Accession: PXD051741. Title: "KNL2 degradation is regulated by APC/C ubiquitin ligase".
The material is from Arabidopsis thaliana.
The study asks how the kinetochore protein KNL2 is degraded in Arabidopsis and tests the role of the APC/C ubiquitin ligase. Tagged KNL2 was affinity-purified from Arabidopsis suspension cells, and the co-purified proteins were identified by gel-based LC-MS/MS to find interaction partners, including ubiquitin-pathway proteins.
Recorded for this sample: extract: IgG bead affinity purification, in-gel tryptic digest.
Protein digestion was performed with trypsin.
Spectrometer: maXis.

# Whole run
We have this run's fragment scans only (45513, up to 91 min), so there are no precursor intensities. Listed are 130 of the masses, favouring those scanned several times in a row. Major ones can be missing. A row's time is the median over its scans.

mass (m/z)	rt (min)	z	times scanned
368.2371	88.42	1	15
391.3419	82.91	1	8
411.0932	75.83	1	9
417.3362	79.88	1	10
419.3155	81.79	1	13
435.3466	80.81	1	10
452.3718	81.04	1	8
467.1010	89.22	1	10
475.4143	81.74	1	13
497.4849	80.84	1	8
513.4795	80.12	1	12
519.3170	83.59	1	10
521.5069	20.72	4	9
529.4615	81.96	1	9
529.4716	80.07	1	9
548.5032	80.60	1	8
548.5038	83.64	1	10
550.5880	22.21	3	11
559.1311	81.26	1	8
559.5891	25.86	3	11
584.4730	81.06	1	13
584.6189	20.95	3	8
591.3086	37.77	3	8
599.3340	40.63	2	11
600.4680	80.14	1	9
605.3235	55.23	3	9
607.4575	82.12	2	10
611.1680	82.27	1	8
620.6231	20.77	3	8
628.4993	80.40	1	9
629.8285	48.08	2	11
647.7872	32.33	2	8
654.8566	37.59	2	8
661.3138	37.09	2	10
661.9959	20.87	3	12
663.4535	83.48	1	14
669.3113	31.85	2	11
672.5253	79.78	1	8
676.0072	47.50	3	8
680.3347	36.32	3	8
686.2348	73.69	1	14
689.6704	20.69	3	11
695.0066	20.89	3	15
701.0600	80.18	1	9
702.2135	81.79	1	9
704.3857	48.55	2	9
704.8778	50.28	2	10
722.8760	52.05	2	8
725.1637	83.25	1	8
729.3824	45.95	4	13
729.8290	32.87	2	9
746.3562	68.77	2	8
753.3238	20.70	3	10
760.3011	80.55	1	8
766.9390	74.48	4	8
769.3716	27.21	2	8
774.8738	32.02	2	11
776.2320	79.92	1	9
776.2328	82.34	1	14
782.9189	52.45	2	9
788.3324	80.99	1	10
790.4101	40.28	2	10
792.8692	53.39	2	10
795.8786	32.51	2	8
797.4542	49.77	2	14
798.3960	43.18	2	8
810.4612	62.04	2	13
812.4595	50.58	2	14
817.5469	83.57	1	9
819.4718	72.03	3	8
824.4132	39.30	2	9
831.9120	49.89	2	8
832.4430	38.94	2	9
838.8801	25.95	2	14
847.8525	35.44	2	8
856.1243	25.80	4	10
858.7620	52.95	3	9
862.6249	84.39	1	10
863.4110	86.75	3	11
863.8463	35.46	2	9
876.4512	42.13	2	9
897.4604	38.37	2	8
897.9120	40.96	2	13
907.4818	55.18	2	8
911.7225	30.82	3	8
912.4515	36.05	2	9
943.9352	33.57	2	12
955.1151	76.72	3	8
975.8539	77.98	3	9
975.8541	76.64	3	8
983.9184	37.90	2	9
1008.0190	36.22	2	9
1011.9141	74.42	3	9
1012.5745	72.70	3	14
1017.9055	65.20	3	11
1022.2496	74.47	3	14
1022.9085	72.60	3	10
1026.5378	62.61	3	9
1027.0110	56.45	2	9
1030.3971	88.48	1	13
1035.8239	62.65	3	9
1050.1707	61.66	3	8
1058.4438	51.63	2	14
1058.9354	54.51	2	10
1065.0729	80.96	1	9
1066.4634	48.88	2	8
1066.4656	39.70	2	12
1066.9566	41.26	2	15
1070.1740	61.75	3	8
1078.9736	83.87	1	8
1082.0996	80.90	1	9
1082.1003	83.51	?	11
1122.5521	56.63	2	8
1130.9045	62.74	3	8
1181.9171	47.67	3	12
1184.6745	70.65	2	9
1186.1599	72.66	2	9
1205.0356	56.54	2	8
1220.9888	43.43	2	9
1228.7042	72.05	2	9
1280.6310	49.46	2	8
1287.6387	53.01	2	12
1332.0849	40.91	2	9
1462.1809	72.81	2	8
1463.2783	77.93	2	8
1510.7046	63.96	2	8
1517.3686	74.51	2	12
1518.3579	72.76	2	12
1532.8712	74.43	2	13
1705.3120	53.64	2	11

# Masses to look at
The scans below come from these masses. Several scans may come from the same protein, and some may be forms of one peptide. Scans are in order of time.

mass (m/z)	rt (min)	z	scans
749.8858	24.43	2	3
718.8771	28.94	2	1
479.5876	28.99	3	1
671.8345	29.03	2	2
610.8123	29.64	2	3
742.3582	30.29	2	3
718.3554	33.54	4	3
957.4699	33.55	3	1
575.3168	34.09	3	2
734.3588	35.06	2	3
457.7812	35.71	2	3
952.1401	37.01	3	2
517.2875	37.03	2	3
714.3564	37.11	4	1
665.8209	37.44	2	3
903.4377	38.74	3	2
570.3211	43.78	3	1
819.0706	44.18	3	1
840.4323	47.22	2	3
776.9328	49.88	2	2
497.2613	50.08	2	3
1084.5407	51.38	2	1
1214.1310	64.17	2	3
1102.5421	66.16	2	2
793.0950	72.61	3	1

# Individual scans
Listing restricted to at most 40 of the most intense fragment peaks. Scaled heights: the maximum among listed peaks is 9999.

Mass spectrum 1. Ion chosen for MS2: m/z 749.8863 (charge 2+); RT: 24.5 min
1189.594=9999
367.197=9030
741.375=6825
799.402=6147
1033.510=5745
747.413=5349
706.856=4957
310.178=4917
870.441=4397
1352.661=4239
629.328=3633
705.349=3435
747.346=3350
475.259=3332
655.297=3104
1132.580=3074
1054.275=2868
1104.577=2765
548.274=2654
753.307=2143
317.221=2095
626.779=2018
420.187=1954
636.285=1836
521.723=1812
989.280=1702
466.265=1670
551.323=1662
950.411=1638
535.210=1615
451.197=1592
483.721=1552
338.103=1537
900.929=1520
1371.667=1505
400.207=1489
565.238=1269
Putative IDs:
1) RGQLQSEAYVGYK [0.99]
Assignments: y2 at 310.178; y3 at 367.197; y4 at 466.265; y5 at 629.328; b7 at 799.402; b7^2 at 400.207; b8 at 870.441; b9 at 1033.510; b10 at 1132.580; b11 at 1189.594; b12 at 1352.661; a10 at 1104.577; precursor-NH3^2 at 741.375

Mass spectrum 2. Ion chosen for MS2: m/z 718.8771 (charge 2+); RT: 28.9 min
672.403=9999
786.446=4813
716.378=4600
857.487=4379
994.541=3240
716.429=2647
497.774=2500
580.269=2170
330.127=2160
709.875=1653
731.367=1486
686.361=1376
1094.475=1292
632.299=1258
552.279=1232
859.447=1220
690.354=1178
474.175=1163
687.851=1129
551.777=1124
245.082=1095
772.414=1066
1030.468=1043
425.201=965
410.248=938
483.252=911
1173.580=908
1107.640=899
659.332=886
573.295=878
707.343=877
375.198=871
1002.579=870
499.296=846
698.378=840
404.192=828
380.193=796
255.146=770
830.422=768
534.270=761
Putative IDs:
1) EEALHASSLQVPR [0.90]
Assignments: y4 at 499.296; y7 at 786.446; y8 at 857.487; y9 at 994.541; y9^2 at 497.774; y10 at 1107.640; b3 at 330.127; b5 at 580.269; y2-NH3 at 255.146; b4-H2O at 425.201; b8-H2O^2 at 404.192; a5 at 552.279; precursor-H2O^2 at 709.875
Likely co-fragmented peptide: DEVDTM(+15.99)VQEAER [z=2] - y3 at 375.198; y5 at 632.299; y6 at 731.367; y9 at 1094.475

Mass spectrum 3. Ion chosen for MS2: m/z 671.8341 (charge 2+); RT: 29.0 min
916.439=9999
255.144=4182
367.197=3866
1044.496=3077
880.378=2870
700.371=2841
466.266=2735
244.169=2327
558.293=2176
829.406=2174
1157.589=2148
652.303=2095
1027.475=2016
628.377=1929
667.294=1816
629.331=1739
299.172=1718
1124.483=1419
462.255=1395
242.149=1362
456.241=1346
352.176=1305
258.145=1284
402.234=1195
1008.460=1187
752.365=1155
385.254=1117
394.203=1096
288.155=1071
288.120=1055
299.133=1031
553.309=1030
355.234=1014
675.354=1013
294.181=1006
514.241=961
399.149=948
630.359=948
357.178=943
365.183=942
Against scan 1, this peptide measures about 156.10 Da lighter. The peaks in common include that scan's y3, y4 and y5.
Putative IDs:
1) GQLQSEAYVGYK [0.99]
Assignments: y3 at 367.197; y4 at 466.266; y5 at 629.331; y6 at 700.371; y7 at 829.406; y8 at 916.439; y9 at 1044.496; y10 at 1157.589; b3 at 299.172; y9-NH3 at 1027.475; y9-NH3^2 at 514.241; internal QL at 242.149; internal SEA at 288.120

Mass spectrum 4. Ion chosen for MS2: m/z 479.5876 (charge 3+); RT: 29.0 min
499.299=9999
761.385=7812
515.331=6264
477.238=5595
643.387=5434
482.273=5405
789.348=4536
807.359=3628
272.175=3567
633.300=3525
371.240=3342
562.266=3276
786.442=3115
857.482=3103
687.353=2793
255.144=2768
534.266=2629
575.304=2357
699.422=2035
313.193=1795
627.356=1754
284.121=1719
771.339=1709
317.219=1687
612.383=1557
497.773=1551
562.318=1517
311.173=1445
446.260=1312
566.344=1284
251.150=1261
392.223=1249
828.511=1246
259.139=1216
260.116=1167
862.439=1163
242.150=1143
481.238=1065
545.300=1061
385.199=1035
The same neutral mass as scan 2, in a different charge state and at about the same time. Recurring here: scan 2's y4, y7, y8 and y9^2.
Putative IDs:
1) EEALHASSLQVPR [0.99]
Assignments: y2 at 272.175; y3 at 371.240; y4 at 499.299; y5 at 612.383; y6 at 699.422; y7 at 786.442; y8 at 857.482; y9^2 at 497.773; y2-NH3 at 255.144; y4-NH3 at 482.273; b5-H2O at 562.266; b6-H2O at 633.300; b8-H2O at 807.359; internal LQ at 242.150; internal LH at 251.150

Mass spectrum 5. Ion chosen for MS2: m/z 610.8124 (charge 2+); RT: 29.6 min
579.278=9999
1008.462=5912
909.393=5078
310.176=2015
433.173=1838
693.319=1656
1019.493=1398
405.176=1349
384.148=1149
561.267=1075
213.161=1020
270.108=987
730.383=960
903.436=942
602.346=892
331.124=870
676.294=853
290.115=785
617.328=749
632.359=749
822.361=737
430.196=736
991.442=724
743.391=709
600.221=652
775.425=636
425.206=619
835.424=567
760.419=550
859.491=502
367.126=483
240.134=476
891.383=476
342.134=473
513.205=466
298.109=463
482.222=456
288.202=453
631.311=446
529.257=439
Putative IDs:
1) VIVSENPGDYK [0.99]
Assignments: y2 at 310.176; y3 at 425.206; y4 at 482.222; y5 at 579.278; y6 at 693.319; y7 at 822.361; y8 at 909.393; y9 at 1008.462; b2 at 213.161; y6-NH3 at 676.294; y8-H2O at 891.383; y9-NH3 at 991.442; internal PGD at 270.108; internal SEN at 331.124; internal NPGD at 384.148; internal VSEN at 430.196; internal PGDY at 433.173

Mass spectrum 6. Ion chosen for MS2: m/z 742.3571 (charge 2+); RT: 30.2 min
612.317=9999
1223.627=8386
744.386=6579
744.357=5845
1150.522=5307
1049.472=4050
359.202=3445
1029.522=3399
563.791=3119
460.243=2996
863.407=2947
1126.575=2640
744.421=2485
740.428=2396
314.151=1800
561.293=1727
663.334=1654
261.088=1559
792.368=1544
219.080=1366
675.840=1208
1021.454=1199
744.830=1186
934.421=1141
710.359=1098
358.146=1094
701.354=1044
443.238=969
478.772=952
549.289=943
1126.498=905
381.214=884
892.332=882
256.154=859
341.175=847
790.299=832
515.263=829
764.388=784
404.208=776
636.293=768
Putative IDs:
1) (+42.01)-AM(+15.99)PPPGNVTTPSEK [0.90]
Assignments: y4 at 460.243; y5 at 561.293; y10 at 1029.522; y10^2 at 515.263; y11 at 1126.575; y11^2 at 563.791; y12 at 1223.627; y12^2 at 612.317; b2 at 261.088; b3 at 358.146; y7-NH3 at 744.386; precursor-CH4SO^2 at 710.359

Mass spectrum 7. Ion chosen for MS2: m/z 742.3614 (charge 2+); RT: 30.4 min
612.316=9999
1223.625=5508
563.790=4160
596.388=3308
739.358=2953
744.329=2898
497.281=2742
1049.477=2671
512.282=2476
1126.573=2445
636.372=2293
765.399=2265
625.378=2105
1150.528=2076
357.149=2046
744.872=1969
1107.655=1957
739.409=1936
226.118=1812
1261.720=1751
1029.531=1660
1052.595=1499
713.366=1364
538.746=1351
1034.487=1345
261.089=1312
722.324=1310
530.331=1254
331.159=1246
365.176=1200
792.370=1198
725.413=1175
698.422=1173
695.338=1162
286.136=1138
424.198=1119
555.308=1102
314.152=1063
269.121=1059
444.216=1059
The same precursor as scan 6 and at about the same time. The peaks in common include that scan's b2, y11, y11^2, y12 and y12^2.
Putative IDs:
1) (+42.01)-AM(+15.99)PPPGNVTTPSEK [0.60]
2) none of these [0.40]
Assignments: y11 at 1126.573; y11^2 at 563.790; y12 at 1223.625; y12^2 at 612.316; b2 at 261.089

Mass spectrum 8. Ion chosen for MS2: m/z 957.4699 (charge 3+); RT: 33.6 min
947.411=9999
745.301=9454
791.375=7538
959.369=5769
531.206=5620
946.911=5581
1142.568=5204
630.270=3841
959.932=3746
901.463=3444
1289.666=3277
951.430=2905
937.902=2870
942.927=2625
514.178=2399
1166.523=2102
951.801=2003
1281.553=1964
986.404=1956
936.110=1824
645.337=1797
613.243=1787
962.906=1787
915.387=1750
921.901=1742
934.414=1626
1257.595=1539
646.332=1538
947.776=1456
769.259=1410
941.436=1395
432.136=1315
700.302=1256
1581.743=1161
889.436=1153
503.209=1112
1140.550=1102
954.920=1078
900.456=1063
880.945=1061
Putative IDs:
1) LFAIHHDSATPVPINM(+15.99)DTGSSSSGITAK [0.60]
2) none of these [0.40]
Assignments: y16 at 1581.743; y16^2 at 791.375; y18^2 at 889.436; b12 at 1289.666; b12^2 at 645.337; b16^2 at 880.945; precursor-NH3^3 at 951.801

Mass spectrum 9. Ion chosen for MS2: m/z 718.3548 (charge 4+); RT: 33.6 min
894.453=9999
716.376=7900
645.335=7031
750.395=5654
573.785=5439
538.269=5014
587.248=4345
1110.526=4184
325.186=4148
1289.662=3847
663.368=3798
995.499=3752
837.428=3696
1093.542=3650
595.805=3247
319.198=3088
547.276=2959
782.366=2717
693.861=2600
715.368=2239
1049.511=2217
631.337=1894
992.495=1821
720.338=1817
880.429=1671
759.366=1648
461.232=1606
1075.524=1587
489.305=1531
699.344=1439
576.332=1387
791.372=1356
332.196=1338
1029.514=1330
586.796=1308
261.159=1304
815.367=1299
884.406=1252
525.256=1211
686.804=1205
Putative IDs:
1) LFAIHHDSATPVPINM(+15.99)DTGSSSSGITAK [0.99]
Assignments: y3 at 319.198; y5 at 489.305; y6 at 576.332; y7 at 663.368; y8 at 750.395; y9 at 837.428; y10 at 894.453; y11 at 995.499; y12 at 1110.526; y16^2 at 791.372; b2 at 261.159; b3 at 332.196; b8^2 at 461.232; b9 at 992.495; b10 at 1093.542; b10^2 at 547.276; b11^2 at 595.805; b12 at 1289.662; b12^2 at 645.335; b13^2 at 693.861; y16-H2O^2 at 782.366; y18-H2O^2 at 880.429; b10-H2O at 1075.524; b10-H2O^2 at 538.269; b11-H2O^2 at 586.796; internal PIN at 325.186; internal PINM(+15.99)D at 587.248

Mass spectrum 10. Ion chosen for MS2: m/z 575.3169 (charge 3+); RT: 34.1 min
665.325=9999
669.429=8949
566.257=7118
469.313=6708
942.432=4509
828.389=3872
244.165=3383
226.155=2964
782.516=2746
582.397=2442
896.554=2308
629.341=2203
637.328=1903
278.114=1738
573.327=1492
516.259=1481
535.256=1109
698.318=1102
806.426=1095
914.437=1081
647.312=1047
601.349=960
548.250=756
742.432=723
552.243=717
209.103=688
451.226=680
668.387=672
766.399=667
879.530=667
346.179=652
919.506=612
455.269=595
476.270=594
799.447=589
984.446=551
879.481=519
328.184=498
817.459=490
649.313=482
Putative IDs:
1) HAIEDVYNISLPKPK [0.99]
Assignments: y2 at 244.165; y4 at 469.313; y5 at 582.397; y6 at 669.429; y7 at 782.516; y8 at 896.554; b2 at 209.103; b4 at 451.226; b5 at 566.257; b6 at 665.325; b7 at 828.389; b8 at 942.432; y2-H2O at 226.155; y8-NH3 at 879.530; b5-H2O at 548.250; b6-H2O at 647.312; a6 at 637.328; a8 at 914.437; internal YN at 278.114

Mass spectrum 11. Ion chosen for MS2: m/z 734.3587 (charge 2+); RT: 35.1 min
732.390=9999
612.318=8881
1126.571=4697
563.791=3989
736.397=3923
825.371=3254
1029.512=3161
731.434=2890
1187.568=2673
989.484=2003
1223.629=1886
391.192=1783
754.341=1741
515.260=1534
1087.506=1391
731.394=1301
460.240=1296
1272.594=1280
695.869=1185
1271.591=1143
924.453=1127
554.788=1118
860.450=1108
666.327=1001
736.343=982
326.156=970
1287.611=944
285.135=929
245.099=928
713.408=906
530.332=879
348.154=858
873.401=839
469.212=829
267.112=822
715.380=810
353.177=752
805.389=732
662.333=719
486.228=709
Relative to scan 6, the neutral mass is about 16.00 Da lighter. The peaks in common include that scan's y4, y10, y10^2, y11, y11^2, y12 and y12^2. Moved by the same mass: scan 6's b2 to 245.099.
Putative IDs:
1) (+42.01)-AMPPPGNVTTPSEK [0.90]
Assignments: y4 at 460.240; y6 at 662.333; y10 at 1029.512; y10^2 at 515.260; y11 at 1126.571; y11^2 at 563.791; y12 at 1223.629; y12^2 at 612.318; b2 at 245.099; y11-H2O^2 at 554.788; b11-H2O at 1087.506

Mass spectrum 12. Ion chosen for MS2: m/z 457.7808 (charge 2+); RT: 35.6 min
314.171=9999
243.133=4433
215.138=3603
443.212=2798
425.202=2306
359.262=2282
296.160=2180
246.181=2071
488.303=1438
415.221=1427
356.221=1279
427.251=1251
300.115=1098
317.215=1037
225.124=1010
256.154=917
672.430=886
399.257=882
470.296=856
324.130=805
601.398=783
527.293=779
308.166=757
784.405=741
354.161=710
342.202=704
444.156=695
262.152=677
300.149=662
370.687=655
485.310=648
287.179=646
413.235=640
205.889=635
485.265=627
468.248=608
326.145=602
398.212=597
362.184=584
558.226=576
Putative IDs:
1) LEALEIVK [0.99]
Assignments: y2 at 246.181; y3 at 359.262; y4 at 488.303; y5 at 601.398; y6 at 672.430; b2 at 243.133; b3 at 314.171; b4 at 427.251; y4-H2O at 470.296; b2-H2O at 225.124; b3-H2O at 296.160; a2 at 215.138; a4 at 399.257; internal EIV at 342.202; internal EALE at 443.212

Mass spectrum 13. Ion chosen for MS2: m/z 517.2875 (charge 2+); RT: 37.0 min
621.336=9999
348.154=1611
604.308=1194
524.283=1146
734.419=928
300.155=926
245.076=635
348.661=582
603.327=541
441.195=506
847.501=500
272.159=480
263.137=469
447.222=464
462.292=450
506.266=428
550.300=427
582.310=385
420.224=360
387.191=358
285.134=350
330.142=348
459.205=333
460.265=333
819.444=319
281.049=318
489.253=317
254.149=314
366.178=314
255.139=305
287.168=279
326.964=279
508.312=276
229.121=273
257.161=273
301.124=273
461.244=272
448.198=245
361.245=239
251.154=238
Putative IDs:
1) ADLLPSYVR [0.99]
Assignments: y4 at 524.283; y5 at 621.336; y6 at 734.419; y7 at 847.501; b3 at 300.155; y2-NH3 at 257.161; y3-NH3 at 420.224; y5-H2O at 603.327; y5-NH3 at 604.308; a3 at 272.159; internal DL at 229.121; internal YV at 263.137; internal PSY-H2O at 330.142; internal PSY at 348.154; internal PSYV at 447.222

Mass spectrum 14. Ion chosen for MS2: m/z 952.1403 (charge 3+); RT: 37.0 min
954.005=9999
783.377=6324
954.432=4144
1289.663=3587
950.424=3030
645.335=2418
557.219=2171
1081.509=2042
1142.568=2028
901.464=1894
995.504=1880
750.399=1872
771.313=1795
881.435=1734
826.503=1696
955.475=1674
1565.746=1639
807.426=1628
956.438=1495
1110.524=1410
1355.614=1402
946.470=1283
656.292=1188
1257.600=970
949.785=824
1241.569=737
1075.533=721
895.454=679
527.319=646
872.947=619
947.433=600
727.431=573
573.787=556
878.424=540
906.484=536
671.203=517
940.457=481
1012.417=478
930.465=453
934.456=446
Relative to scan 9, this peptide measures about 15.99 Da lighter. Shared peaks include that scan's b12, b12^2, y8, y11 and y12. Moved by the same mass, divided by the ion's charge: scan 9's y16^2 to 783.377.
Putative IDs:
1) LFAIHHDSATPVPINMDTGSSSSGITAK [0.90]
Assignments: y8 at 750.399; y11 at 995.504; y12 at 1110.524; y13 at 1241.569; y14 at 1355.614; y16 at 1565.746; y16^2 at 783.377; y18^2 at 881.435; b12 at 1289.663; b12^2 at 645.335; b15^2 at 807.426; b16^2 at 872.947; b17^2 at 930.465; b10-H2O at 1075.533; precursor-NH3^3 at 946.470

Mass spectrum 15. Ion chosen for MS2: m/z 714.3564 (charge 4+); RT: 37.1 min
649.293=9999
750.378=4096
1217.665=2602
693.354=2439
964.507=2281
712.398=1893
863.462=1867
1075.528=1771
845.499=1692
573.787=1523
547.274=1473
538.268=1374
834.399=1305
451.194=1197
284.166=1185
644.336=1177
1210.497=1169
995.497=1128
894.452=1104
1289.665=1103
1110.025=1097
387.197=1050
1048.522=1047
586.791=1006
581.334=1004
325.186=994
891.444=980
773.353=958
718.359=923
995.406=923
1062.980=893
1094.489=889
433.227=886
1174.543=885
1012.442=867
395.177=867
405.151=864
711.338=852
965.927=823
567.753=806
Against scan 9, this peptide measures about 15.99 Da lighter. Recurring here: scan 9's b10^2, b12, y10 and y11.
Putative IDs:
1) LFAIHHDSATPVPINMDTGSSSSGITAK [0.60]
2) none of these [0.40]
Assignments: y10 at 894.452; y11 at 995.497; b10^2 at 547.274; b12 at 1289.665; b10-H2O at 1075.528; b10-H2O^2 at 538.268; b11-H2O^2 at 586.791; b23-H2O^2 at 1174.543

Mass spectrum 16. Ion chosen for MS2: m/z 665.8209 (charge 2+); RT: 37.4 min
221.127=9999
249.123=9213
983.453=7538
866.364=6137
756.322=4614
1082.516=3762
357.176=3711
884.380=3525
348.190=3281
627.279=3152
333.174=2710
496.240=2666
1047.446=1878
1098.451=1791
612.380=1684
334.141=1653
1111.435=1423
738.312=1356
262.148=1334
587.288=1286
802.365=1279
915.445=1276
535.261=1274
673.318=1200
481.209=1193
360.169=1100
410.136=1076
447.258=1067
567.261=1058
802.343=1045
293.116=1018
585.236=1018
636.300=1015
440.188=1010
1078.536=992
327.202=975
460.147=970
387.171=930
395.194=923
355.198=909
Putative IDs:
1) TFVVQEMYDAK [0.99]
Assignments: y3 at 333.174; y4 at 496.240; y5 at 627.279; y6 at 756.322; y7 at 884.380; y8 at 983.453; y9 at 1082.516; b2 at 249.123; b3 at 348.190; b4 at 447.258; y6-H2O at 738.312; y7-H2O at 866.364; a2 at 221.127; internal VVQ at 327.202; internal VQE at 357.176; internal MYD at 410.136

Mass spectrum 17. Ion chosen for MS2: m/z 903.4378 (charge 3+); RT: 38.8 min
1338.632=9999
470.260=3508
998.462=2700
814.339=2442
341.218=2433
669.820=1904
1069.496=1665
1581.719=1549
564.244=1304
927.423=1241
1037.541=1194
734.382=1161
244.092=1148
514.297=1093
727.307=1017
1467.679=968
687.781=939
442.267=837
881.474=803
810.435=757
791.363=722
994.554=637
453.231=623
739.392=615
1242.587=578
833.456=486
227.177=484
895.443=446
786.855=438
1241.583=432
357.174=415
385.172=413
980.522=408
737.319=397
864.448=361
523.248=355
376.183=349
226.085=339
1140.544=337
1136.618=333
Putative IDs:
1) GVSATSTESHC(+57.02)EQVVVGFVGYPNVGK [0.90]
Assignments: y5 at 514.297; y7 at 734.382; y8 at 833.456; y9 at 980.522; y10 at 1037.541; y11 at 1136.618; b13^2 at 687.781; b14^2 at 737.319; b15^2 at 786.855

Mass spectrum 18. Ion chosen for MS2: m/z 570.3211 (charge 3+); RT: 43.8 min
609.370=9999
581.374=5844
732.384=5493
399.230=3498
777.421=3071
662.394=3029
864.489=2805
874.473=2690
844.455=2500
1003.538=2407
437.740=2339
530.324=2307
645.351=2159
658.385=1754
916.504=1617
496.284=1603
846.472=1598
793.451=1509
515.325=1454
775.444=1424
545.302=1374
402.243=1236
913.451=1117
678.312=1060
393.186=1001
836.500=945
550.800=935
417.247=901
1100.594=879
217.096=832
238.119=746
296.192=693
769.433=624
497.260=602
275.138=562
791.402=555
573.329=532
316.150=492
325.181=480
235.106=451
Putative IDs:
1) RIEPIPSALSDIIER [0.90]
Assignments: y3 at 417.247; y4 at 530.324; y5 at 645.351; y6 at 732.384; y8 at 916.504; y9 at 1003.538; y10 at 1100.594; y10^2 at 550.800; b3 at 399.230; b4 at 496.284; b5 at 609.370; b7 at 793.451; b8 at 864.489; b7-H2O at 775.444; b8-H2O at 846.472; a5 at 581.374; a8 at 836.500; internal LSD at 316.150

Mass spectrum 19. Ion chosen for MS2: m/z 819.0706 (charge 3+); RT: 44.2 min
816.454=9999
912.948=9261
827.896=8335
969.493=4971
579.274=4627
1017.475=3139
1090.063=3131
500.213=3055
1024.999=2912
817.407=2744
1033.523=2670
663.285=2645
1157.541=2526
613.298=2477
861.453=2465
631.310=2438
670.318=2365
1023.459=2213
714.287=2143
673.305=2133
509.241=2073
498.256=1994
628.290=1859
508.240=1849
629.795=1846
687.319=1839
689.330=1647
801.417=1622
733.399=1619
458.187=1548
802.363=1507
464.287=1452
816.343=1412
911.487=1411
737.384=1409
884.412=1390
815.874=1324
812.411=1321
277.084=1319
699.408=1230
Putative IDs:
1) EM(+15.99)IQLGLPIADTPPDDDSIKDR [0.90]
Assignments: y10 at 1157.541; y10^2 at 579.274; y11^2 at 629.795; y15^2 at 827.896; y17^2 at 912.948; y18^2 at 969.493; y19^2 at 1033.523; y20^2 at 1090.063; b2 at 277.084; b5 at 631.310; b7 at 801.417; y19-NH3^2 at 1024.999; b4-H2O at 500.213; b5-H2O at 613.298; b6-H2O at 670.318; internal PIADT at 498.256

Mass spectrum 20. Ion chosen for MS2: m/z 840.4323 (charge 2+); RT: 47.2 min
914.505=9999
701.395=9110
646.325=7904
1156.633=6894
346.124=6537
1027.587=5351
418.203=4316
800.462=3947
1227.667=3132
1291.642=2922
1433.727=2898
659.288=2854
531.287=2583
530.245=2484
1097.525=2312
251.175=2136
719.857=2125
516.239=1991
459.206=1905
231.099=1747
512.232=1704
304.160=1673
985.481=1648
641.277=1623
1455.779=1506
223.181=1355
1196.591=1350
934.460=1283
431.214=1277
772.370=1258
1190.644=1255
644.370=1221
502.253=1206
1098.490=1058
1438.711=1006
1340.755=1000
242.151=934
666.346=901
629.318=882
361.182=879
Putative IDs:
1) LQFPPPANWIPDER [0.90]
Assignments: y2 at 304.160; y4 at 516.239; y5 at 629.318; y9 at 1097.525; y11 at 1291.642; y11^2 at 646.325; y12 at 1438.711; y12^2 at 719.857; b2 at 242.151

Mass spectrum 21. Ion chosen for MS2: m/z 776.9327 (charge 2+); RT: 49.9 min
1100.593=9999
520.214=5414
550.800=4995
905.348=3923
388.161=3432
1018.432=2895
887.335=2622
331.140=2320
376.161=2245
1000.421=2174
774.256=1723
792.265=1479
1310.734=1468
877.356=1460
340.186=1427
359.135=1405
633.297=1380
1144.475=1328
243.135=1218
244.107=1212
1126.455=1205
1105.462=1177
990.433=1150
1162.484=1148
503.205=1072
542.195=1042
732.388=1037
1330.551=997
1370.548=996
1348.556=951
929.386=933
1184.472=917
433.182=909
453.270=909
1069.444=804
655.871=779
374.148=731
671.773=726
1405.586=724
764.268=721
Against scan 18, this peptide measures about 156.09 Da lighter. The peaks in common include scan 18's y6, y10 and y10^2. Moved by the same mass: that scan's b3 to 243.135 (b2 here), b4 to 340.186 (b3 here), b5 to 453.270 (b4 here).
Putative IDs:
1) IEPIPSALSDIIER [0.90]
Assignments: y6 at 732.388; y10 at 1100.593; y10^2 at 550.800; y12 at 1310.734; y12^2 at 655.871; b2 at 243.135; b3 at 340.186; b4 at 453.270

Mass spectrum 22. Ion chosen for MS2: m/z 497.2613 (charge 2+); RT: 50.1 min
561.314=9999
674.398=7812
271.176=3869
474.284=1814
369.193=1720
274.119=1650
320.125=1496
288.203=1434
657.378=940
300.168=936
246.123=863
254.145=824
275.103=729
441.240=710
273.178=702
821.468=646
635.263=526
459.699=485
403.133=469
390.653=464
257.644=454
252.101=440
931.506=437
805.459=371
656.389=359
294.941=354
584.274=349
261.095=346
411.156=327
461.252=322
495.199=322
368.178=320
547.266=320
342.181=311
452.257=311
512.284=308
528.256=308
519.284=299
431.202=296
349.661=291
Putative IDs:
1) DGFISWLR [0.99]
Assignments: y2 at 288.203; y3 at 474.284; y4 at 561.314; y5 at 674.398; y6 at 821.468; b3 at 320.125; y2-NH3 at 271.176; y5-H2O at 656.389; y5-NH3 at 657.378; internal SW-CO at 246.123; internal SW at 274.119

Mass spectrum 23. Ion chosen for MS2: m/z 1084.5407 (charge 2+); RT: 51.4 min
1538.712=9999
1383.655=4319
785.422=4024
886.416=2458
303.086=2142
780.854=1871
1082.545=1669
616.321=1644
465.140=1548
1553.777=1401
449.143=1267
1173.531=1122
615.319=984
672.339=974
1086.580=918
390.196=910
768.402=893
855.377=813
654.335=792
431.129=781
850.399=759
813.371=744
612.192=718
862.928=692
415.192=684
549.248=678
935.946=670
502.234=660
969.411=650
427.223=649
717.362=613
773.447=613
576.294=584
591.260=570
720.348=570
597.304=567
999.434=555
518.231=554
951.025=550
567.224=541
Putative IDs:
1) EMIQLGLPIADTPPDDDSIK [0.90]
Assignments: y8 at 886.416; y11 at 1173.531; y13 at 1383.655; y15 at 1553.777; b4 at 502.234; b5 at 615.319; b6 at 672.339; b7 at 785.422; b5-H2O at 597.304; b6-H2O at 654.335; b7-NH3 at 768.402

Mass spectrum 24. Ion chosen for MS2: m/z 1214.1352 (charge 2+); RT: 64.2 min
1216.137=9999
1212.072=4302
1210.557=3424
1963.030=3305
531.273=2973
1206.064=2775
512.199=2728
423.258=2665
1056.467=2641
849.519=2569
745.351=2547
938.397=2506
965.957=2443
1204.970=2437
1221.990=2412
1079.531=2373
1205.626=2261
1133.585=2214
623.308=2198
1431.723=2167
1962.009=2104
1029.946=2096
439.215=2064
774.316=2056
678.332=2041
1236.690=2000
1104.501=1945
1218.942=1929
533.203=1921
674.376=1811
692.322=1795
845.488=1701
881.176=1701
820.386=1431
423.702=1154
Putative IDs:
1) SGEGVYVQASTLGSLEALLEYLK [0.60]
2) none of these [0.40]
Assignments: y3 at 423.258; y7 at 849.519; b7 at 692.322; b8 at 820.386; y21-NH3^2 at 1133.585; b15-H2O at 1431.723; precursor-NH3^2 at 1205.626

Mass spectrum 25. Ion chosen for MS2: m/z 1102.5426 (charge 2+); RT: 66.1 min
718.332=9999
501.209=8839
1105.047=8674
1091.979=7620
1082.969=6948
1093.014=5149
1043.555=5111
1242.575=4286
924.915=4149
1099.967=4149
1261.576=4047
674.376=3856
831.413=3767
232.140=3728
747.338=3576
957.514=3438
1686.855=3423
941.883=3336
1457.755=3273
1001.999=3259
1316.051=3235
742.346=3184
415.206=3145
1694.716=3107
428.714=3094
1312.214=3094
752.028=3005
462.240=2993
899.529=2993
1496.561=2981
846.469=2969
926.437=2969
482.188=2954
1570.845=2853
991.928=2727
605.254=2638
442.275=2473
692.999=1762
Putative IDs:
1) NSMSVDLDDLAVLILDEADR [0.90]
Assignments: y5 at 605.254; y6 at 718.332; y7 at 831.413; y9 at 1043.555; y13 at 1457.755; y14 at 1570.845; y18^2 at 1001.999; b7 at 747.338; b5-H2O at 501.209; b12-H2O at 1242.575

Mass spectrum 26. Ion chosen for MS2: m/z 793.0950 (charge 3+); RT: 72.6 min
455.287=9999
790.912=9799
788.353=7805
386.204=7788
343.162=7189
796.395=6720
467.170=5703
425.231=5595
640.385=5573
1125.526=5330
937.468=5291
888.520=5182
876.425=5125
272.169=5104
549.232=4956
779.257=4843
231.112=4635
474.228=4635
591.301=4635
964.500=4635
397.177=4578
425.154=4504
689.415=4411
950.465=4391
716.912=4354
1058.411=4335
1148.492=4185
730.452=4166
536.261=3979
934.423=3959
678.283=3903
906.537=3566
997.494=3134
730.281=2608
Putative IDs: unassigned

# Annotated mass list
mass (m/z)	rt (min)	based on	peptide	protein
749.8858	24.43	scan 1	RGQLQSEAYVGYK	hypothetical protein (A0A178WI74)
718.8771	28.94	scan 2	EEALHASSLQVPR	LSG1-1 (or a close relative)
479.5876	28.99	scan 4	EEALHASSLQVPR	LSG1-1 (or a close relative)
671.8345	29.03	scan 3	GQLQSEAYVGYK	hypothetical protein (A0A178WI74)
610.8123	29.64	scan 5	VIVSENPGDYK	hypothetical protein (A0A178WI74)
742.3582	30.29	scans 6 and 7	(+42.01)-AM(+15.99)PPPGNVTTPSEK	hypothetical protein (A0A178WI74)
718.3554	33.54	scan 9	LFAIHHDSATPVPINM(+15.99)DTGSSSSGITAK	LSG1-1
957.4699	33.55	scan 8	LFAIHHDSATPVPINM(+15.99)DTGSSSSGITAK (uncertain)	LSG1-1, if the peptide is right
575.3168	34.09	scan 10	HAIEDVYNISLPKPK	LSG1-1
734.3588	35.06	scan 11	(+42.01)-AMPPPGNVTTPSEK	hypothetical protein (A0A178WI74)
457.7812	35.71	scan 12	LEALEIVK	LSG1-1
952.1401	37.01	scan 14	LFAIHHDSATPVPINMDTGSSSSGITAK	LSG1-1
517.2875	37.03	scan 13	ADLLPSYVR	LSG1-1
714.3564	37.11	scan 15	LFAIHHDSATPVPINMDTGSSSSGITAK (uncertain)	LSG1-1, if the peptide is right
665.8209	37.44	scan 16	TFVVQEMYDAK	hypothetical protein (A0A178WI74)
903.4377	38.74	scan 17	GVSATSTESHC(+57.02)EQVVVGFVGYPNVGK	LSG1-1
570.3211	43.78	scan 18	RIEPIPSALSDIIER	hypothetical protein (A0A178WI74)
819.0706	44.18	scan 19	EM(+15.99)IQLGLPIADTPPDDDSIKDR	hypothetical protein (A0A178WI74)
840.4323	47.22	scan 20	LQFPPPANWIPDER	hypothetical protein (A0A178WI74)
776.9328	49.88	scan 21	IEPIPSALSDIIER	hypothetical protein (A0A178WI74)
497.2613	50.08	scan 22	DGFISWLR	hypothetical protein (A0A178WI74)
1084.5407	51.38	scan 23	EMIQLGLPIADTPPDDDSIK	hypothetical protein (A0A178WI74)
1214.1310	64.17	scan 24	SGEGVYVQASTLGSLEALLEYLK (uncertain)	EIF5B1, if the peptide is right
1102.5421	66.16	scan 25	NSMSVDLDDLAVLILDEADR	RH28
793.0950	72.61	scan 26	unassigned	-

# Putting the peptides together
- Scans 1, 3, 5, 6, 11, 16, 18, 19, 20, 21, 22 and 23: 11 peptides of hypothetical protein (At1g14710, A0A178WI74). These scans cover residues 2-37, 243-253, 289-301, 310-346 and 399-409 of its 601 residues. Scan 7 may belong here too.
- Scans 2, 4, 9, 10, 12, 13, 14 and 17: 6 peptides of GTPase LSG1-1 (LSG1-1, Q9SHS8). These scans cover residues 61-88, 97-109, 208-216, 279-286, 292-317 and 399-413 of its 537 residues. 1 of the peptides could also come from a close relative. Scans 8 and 15 may belong here too.